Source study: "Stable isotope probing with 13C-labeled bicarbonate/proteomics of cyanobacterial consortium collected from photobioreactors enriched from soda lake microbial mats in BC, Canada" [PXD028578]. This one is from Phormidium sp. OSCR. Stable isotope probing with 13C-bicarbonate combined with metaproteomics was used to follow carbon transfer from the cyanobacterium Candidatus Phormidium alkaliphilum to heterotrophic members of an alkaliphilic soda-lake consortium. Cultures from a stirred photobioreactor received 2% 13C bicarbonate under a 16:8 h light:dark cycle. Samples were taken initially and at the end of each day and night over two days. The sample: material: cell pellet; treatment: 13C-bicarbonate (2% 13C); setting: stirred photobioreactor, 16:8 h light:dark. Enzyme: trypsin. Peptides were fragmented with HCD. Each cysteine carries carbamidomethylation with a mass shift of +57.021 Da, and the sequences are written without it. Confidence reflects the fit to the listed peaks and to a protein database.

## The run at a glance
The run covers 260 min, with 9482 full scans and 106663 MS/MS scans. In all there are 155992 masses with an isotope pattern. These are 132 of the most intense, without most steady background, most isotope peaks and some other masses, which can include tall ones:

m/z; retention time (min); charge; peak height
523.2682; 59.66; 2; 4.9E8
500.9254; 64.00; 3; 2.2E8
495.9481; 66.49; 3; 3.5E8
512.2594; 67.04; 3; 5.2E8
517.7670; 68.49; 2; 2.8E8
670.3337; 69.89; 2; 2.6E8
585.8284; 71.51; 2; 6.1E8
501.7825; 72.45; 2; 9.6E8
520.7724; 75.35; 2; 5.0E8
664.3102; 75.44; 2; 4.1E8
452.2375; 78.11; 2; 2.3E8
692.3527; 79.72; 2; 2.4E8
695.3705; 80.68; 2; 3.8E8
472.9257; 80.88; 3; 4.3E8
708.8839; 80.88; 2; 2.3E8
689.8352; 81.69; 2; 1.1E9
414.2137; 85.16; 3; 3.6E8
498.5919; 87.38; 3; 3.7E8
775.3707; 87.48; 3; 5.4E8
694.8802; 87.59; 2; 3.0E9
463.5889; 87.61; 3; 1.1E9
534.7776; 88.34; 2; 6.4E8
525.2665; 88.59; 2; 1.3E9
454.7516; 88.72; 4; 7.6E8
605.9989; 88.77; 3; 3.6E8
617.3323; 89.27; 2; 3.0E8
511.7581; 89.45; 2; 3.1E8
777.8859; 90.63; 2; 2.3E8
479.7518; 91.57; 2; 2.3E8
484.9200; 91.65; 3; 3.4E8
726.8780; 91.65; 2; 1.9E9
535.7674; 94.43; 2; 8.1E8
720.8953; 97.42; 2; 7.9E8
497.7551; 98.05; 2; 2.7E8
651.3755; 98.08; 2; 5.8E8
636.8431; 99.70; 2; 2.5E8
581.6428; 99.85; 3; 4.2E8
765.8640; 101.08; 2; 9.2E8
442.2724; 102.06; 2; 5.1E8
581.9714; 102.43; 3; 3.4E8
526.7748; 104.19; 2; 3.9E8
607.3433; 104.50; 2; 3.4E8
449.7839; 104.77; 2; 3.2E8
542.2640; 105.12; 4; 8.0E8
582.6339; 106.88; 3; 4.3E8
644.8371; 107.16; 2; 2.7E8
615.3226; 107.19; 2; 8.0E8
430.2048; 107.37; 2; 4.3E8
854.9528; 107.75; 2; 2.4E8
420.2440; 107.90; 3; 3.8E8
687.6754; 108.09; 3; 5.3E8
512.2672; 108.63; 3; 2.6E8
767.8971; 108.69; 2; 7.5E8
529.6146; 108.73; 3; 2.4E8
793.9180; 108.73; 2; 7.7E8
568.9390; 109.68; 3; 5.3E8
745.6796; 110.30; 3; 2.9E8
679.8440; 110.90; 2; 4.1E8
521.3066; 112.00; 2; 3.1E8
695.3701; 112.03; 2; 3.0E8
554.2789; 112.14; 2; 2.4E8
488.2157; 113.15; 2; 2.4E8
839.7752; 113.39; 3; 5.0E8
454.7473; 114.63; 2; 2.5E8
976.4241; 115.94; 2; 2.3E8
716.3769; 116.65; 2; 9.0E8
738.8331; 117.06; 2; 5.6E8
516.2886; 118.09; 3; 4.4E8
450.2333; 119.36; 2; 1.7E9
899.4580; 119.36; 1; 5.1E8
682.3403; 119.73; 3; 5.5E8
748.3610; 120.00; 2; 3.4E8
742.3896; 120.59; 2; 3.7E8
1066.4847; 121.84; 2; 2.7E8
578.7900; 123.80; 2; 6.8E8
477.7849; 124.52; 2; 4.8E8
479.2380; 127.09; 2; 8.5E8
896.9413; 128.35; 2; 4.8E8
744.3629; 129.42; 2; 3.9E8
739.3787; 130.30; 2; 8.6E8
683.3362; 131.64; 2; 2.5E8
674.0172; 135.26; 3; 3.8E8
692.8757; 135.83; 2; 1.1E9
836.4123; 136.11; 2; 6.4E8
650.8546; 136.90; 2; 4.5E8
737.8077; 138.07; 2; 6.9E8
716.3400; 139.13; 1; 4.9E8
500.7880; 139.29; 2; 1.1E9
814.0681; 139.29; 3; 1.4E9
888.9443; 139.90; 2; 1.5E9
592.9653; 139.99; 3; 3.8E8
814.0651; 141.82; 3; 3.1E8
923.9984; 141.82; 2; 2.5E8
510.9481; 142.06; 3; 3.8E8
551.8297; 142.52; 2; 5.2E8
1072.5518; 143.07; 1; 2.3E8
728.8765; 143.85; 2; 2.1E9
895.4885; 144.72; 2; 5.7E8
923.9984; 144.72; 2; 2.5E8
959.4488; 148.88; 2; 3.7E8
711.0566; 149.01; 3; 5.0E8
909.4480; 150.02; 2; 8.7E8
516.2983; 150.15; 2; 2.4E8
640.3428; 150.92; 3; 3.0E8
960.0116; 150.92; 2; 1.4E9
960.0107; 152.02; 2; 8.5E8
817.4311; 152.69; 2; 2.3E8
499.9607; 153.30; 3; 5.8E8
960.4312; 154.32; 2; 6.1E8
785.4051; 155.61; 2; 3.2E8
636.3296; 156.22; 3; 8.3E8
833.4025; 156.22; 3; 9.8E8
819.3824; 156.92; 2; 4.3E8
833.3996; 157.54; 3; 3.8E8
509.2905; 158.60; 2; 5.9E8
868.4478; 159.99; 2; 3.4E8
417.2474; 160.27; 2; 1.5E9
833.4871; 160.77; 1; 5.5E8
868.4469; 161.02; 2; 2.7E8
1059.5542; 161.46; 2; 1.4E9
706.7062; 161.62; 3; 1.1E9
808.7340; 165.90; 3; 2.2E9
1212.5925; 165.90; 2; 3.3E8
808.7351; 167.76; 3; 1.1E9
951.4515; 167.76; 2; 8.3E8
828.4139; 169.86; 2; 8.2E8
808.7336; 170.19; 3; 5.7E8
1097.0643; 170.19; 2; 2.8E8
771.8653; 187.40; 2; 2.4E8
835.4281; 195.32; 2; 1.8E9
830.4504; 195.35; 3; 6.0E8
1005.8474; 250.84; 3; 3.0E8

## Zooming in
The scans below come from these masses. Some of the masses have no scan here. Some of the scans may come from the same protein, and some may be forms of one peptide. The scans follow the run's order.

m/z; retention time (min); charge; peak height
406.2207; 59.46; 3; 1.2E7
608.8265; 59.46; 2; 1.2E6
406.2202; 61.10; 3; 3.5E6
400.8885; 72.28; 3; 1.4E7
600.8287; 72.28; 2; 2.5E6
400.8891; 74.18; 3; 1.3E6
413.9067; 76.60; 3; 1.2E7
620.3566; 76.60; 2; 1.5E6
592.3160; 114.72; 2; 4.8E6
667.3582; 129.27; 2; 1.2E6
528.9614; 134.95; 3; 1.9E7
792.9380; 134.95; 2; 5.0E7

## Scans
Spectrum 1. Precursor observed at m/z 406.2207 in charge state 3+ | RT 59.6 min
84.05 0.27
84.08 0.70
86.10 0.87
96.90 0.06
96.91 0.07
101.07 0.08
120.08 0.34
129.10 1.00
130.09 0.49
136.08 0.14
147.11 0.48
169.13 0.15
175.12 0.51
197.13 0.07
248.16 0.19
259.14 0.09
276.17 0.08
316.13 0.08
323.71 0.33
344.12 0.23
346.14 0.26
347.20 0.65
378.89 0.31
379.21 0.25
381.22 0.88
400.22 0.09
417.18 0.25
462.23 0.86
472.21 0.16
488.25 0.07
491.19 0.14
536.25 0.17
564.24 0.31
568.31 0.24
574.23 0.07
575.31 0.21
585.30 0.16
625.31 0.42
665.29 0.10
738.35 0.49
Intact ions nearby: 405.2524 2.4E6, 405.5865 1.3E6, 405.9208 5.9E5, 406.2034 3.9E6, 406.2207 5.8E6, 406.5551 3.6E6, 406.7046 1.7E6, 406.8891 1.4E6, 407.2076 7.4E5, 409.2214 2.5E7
Identified fragments:
175.12  y(1)
276.17  y(2)
347.20  y(3)
462.23  y(4)
575.31  y(5)
488.25  y(8) 2+
248.16  b(4) 2+
259.14  y(2)-NH3
381.22  b(3)-NH3
625.31  b(5)-NH3
101.07  a(1)
400.22  parent-H2O 3+
84.05  Imm-Q-NH3
86.10  Imm-L/I
Sequence: QLRPM[Oxidation]IDATR (very high)

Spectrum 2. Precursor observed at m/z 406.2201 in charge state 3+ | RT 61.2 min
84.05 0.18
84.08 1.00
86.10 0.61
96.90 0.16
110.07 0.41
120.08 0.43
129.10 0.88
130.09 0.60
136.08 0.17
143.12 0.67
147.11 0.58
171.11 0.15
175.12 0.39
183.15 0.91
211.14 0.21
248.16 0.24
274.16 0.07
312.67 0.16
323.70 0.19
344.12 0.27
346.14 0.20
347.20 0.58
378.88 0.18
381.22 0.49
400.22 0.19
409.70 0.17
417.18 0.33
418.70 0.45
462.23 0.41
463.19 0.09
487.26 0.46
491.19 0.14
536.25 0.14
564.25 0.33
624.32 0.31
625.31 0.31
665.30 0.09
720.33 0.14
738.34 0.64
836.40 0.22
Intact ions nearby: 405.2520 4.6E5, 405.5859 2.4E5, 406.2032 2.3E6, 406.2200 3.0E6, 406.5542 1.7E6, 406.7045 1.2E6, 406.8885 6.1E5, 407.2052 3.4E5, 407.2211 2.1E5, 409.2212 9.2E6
Same precursor as scan 1, but 2 min later. The peaks in common include scan 1's b(4) 2+, y(1), y(3) and y(4).
Identified fragments:
175.12  y(1)
347.20  y(3)
462.23  y(4)
248.16  b(4) 2+
381.22  b(3)-NH3
624.32  b(5)-H2O
625.31  b(5)-NH3
312.67  b(5)-H2O 2+
400.22  parent-H2O 3+
84.05  Imm-Q-NH3
86.10  Imm-L/I
Sequence: QLRPM[Oxidation]IDATR (high)

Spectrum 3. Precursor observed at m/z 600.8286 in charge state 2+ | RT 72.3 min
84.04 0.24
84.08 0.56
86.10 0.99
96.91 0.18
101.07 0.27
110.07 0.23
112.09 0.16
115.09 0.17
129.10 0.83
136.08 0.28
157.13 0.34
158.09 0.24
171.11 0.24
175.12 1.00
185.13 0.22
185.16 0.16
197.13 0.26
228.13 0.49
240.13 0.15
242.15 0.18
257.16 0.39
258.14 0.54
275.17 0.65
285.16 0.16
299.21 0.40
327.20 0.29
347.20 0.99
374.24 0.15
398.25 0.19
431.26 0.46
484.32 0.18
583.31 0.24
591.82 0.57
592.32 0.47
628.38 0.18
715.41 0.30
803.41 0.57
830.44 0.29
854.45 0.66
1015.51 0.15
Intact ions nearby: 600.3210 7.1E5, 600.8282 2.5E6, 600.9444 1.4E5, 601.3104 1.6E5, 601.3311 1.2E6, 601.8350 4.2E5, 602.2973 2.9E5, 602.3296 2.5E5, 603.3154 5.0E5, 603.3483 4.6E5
Identified fragments:
175.12  y(1)
347.20  y(3)
803.41  y(7)
242.15  b(2)
398.25  b(3)
854.45  b(7)
158.09  y(1)-NH3
101.07  a(1)
591.82  parent-H2O 2+
592.32  parent-NH3 2+
84.04  Imm-Q-NH3
86.10  Imm-L/I
112.09  Imm-R-NH3
Sequence: QLRPMIDATR (high)

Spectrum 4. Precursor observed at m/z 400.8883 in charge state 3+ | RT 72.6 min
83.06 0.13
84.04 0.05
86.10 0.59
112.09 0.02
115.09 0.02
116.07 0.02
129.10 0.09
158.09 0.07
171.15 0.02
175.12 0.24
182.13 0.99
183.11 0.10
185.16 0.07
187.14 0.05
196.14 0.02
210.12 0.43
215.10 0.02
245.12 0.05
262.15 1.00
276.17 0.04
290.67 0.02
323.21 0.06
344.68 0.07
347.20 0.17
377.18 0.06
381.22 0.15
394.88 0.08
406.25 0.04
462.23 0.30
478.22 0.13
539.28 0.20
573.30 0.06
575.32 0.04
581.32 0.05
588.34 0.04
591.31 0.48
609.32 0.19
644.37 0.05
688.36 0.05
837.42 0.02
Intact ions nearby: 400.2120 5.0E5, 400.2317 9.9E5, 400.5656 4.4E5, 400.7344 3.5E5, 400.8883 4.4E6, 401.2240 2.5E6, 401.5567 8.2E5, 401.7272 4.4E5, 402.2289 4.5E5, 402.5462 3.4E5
Compared with scan 2, the neutral mass is about 16.00 Da lighter. Recurring here: scan 2's y(1), y(3) and y(4).
Identified fragments:
175.12  y(1)
276.17  y(2)
347.20  y(3)
462.23  y(4)
575.32  y(5)
158.09  y(1)-NH3
381.22  b(3)-NH3
609.32  b(5)-NH3
837.42  b(7)-NH3
394.88  parent-H2O 3+
84.04  Imm-Q-NH3
86.10  Imm-L/I
112.09  Imm-R-NH3
Sequence: QLRPMIDATR (very high)

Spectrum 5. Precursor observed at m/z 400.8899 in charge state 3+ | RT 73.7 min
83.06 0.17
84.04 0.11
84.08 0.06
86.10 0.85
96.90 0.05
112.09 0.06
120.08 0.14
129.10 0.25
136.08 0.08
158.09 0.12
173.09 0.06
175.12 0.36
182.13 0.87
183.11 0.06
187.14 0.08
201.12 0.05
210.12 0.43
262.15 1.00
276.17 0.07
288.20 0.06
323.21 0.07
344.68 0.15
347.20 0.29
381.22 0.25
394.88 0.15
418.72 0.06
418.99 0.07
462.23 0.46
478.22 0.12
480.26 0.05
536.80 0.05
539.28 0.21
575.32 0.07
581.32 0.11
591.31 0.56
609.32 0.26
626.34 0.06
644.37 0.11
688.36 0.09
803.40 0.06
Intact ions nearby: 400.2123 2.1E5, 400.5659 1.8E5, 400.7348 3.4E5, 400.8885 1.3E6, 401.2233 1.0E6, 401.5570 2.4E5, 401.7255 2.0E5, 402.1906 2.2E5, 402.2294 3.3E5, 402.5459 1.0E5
The same precursor as scan 4. The peaks in common include scan 4's y(1), y(2), y(3), y(4) and y(5).
Identified fragments:
175.12  y(1)
276.17  y(2)
347.20  y(3)
462.23  y(4)
575.32  y(5)
803.40  y(7)
480.26  y(8) 2+
536.80  y(9) 2+
626.34  b(5)
158.09  y(1)-NH3
381.22  b(3)-NH3
609.32  b(5)-NH3
418.72  b(7)-H2O 2+
394.88  parent-H2O 3+
173.09  int. AT
84.04  Imm-Q-NH3
86.10  Imm-L/I
112.09  Imm-R-NH3
Sequence: QLRPMIDATR (very high)

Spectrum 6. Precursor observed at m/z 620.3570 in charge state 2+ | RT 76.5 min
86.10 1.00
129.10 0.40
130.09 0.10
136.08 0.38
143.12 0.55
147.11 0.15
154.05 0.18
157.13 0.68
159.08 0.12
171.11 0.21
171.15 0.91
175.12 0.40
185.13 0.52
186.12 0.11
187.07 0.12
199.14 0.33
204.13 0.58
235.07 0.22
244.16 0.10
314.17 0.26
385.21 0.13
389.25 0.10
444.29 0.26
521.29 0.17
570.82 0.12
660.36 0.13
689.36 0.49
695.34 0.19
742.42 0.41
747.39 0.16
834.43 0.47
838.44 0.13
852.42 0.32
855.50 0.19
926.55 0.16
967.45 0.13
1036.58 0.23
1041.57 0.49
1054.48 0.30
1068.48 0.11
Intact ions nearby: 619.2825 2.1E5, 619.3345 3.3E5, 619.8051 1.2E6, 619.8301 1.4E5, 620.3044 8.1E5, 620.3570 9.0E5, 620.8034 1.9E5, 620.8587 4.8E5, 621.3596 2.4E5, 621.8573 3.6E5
Identified fragments:
147.11  y(1)
204.13  y(2)
742.42  y(7)
855.50  y(8)
926.55  y(9)
1041.57  y(10)
521.29  y(10) 2+
570.82  y(11) 2+
199.14  b(2)
314.17  b(3)
385.21  b(4)
1036.58  b(10)
129.10  y(1)-H2O
130.09  y(1)-NH3
186.12  y(2)-H2O
171.15  a(2)
143.12  int. LG-CO
157.13  int. AL-CO
159.08  int. DA-CO
171.11  int. LG
185.13  int. AL
187.07  int. DA
86.10  Imm-L/I
Sequence: VVDALGRPIDGK (very high)
From: ATP synthase subunit alpha (atpA, A0A1U7JAN0, Phormidium tenue)

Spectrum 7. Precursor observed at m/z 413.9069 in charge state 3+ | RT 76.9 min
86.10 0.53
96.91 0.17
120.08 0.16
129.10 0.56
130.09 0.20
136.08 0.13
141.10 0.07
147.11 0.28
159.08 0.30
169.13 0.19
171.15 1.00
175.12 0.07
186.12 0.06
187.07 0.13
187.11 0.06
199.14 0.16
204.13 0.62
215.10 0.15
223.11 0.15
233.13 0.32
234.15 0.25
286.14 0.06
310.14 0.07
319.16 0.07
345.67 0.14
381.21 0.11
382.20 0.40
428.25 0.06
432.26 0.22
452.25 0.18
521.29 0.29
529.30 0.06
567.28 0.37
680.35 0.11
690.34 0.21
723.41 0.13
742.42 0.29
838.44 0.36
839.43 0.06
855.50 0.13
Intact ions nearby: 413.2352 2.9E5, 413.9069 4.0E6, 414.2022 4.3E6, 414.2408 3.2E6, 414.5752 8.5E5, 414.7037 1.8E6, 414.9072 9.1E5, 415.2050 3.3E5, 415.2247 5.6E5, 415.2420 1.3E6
Same neutral mass as scan 6, at another charge and at about the same time. Shared peaks include that scan's b(2), y(1), y(2), y(7), y(8) and y(10) 2+.
Identified fragments:
147.11  y(1)
204.13  y(2)
319.16  y(3)
529.30  y(5)
742.42  y(7)
855.50  y(8)
428.25  y(8) 2+
521.29  y(10) 2+
199.14  b(2)
129.10  y(1)-H2O
130.09  y(1)-NH3
186.12  y(2)-H2O
187.11  y(2)-NH3
171.15  a(2)
159.08  int. DA-CO
187.07  int. DA
215.10  int. VD
286.14  int. VDA
86.10  Imm-L/I
Sequence: VVDALGRPIDGK (very high)
From: ATP synthase subunit alpha (atpA, A0A1U7JAN0, Phormidium tenue)

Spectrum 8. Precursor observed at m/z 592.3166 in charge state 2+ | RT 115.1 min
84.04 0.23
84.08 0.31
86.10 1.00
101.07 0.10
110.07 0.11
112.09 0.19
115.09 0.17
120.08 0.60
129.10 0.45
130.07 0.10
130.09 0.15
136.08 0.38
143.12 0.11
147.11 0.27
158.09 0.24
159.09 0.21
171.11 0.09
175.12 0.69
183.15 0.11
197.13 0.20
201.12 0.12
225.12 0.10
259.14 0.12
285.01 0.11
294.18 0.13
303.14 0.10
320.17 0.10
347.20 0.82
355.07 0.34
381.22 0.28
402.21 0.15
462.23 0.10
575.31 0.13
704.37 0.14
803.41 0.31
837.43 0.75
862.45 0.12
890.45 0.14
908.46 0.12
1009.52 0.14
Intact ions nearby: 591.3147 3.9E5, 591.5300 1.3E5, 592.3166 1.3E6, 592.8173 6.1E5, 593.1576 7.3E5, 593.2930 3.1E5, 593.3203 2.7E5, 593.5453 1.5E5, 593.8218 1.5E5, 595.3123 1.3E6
Against scan 3, the neutral mass is about 17.02 Da lighter. Shared peaks include that scan's y(1), y(3) and y(7). Moved by the same mass: that scan's b(2) to 225.12, b(3) to 381.22, b(7) to 837.43.
Identified fragments:
175.12  y(1)
347.20  y(3)
462.23  y(4)
575.31  y(5)
803.41  y(7)
402.21  y(7) 2+
225.12  b(2)
381.22  b(3)
837.43  b(7)
908.46  b(8)
1009.52  b(9)
158.09  y(1)-NH3
259.14  y(2)-NH3
890.45  b(8)-H2O
84.04  a(1)
197.13  a(2)
86.10  Imm-L/I
101.07  Imm-Q
112.09  Imm-R-NH3
Sequence: [Gln->pyro-Glu]-QLRPMIDATR (very high)

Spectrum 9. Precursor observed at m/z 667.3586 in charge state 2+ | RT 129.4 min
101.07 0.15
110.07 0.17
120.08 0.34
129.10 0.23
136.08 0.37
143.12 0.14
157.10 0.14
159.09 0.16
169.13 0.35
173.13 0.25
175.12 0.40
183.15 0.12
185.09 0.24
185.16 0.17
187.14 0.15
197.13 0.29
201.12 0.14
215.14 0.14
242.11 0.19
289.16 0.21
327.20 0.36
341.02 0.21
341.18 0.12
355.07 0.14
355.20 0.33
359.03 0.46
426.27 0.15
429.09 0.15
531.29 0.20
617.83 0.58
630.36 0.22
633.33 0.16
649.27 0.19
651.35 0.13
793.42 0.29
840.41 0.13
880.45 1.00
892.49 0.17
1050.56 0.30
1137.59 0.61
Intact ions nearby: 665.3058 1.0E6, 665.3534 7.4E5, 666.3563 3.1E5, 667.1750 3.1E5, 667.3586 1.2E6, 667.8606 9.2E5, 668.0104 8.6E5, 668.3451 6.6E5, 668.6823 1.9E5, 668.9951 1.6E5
Identified fragments:
175.12  y(1)
289.16  y(2)
531.29  y(4)
630.36  y(5)
793.42  y(6)
880.45  y(7)
1050.56  y(9)
1137.59  y(10)
617.83  y(11) 2+
197.13  b(2)
341.18  b(4)
169.13  a(2)
157.10  int. PS-CO
173.13  int. IS-CO
185.09  int. PS
201.12  int. IS
242.11  int. PSG
355.20  int. PSGI
136.08  Imm-Y
Sequence: VPSGISYVLENR (very high)

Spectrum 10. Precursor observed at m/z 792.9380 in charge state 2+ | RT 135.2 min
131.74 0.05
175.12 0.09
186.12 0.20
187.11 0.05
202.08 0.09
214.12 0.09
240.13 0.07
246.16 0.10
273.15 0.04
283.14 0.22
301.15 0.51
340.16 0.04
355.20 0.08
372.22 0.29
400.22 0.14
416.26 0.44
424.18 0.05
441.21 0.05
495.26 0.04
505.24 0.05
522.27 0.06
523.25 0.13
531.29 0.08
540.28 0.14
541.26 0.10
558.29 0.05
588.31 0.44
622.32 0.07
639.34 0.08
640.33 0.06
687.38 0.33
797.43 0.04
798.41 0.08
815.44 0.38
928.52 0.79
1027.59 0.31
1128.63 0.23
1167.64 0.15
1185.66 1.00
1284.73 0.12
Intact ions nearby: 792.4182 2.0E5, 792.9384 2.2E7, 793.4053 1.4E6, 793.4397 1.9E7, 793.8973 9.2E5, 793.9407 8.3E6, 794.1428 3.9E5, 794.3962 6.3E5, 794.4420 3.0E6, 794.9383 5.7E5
Identified fragments:
175.12  y(1)
246.16  y(2)
416.26  y(4)
531.29  y(5)
588.31  y(6)
687.38  y(7)
815.44  y(8)
928.52  y(9)
1027.59  y(10)
1128.63  y(11)
1185.66  y(12)
1284.73  y(13)
187.11  b(2)
301.15  b(3)
400.22  b(4)
558.29  b(6)
797.43  y(8)-H2O
798.41  y(8)-NH3
1167.64  y(12)-H2O
283.14  b(3)-H2O
540.28  b(6)-H2O
541.26  b(6)-NH3
639.34  b(7)-H2O
640.33  b(7)-NH3
273.15  a(3)
372.22  a(4)
186.12  int. NV-CO
202.08  int. SN
214.12  int. NV
Sequence: VSNVGTVLQVGDGIAR (very high)
From: ATP synthase subunit alpha (atpA, A0A1U7JAN0, Phormidium tenue)

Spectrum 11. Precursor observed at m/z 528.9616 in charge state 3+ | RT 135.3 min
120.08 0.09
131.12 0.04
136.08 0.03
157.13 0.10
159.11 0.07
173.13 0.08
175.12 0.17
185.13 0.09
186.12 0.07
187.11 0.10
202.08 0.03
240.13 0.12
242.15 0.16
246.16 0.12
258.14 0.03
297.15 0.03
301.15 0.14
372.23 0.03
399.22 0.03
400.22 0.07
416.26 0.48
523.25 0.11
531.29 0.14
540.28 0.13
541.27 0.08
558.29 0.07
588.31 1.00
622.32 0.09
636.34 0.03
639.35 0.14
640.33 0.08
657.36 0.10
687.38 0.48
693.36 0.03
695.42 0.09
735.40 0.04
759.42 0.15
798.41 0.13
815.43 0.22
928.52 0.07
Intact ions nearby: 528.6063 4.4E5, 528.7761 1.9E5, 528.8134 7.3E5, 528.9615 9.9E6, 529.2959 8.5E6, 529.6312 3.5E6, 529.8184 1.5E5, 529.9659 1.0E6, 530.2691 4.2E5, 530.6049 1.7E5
Same neutral mass as scan 10, at another charge and at about the same time. The peaks in common include that scan's y(1), y(2), y(4), y(5), y(6), y(7), y(8) and y(9).
Identified fragments:
175.12  y(1)
246.16  y(2)
416.26  y(4)
531.29  y(5)
588.31  y(6)
687.38  y(7)
815.43  y(8)
928.52  y(9)
187.11  b(2)
301.15  b(3)
400.22  b(4)
558.29  b(6)
657.36  b(7)
798.41  y(8)-NH3
399.22  y(8)-H2O 2+
540.28  b(6)-H2O
541.27  b(6)-NH3
639.35  b(7)-H2O
640.33  b(7)-NH3
159.11  a(2)
372.23  a(4)
157.13  int. IA-CO
185.13  int. IA
202.08  int. SN
240.13  int. VGT-H2O
242.15  int. LQ
258.14  int. VGT
Sequence: VSNVGTVLQVGDGIAR (very high)
From: ATP synthase subunit alpha (atpA, A0A1U7JAN0, Phormidium tenue)

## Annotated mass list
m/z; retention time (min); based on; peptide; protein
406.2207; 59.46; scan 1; QLRPM[Oxidation]IDATR; -
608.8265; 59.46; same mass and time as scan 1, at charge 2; QLRPM[Oxidation]IDATR; -
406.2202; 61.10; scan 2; QLRPM[Oxidation]IDATR; -
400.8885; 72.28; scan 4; QLRPMIDATR; -
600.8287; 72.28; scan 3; QLRPMIDATR; -
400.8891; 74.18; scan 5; QLRPMIDATR; -
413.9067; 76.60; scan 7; VVDALGRPIDGK; atpA
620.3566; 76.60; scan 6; VVDALGRPIDGK; atpA
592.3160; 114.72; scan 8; [Gln->pyro-Glu]-QLRPMIDATR; -
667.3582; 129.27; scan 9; VPSGISYVLENR; -
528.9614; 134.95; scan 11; VSNVGTVLQVGDGIAR; atpA
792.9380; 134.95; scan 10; VSNVGTVLQVGDGIAR; atpA

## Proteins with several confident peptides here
- Scans 6, 7, 10 and 11: 2 peptides of ATP synthase subunit alpha (atpA, A0A1U7JAN0, Phormidium tenue). These scans cover residues 26-41 and 108-119 of its 505 residues.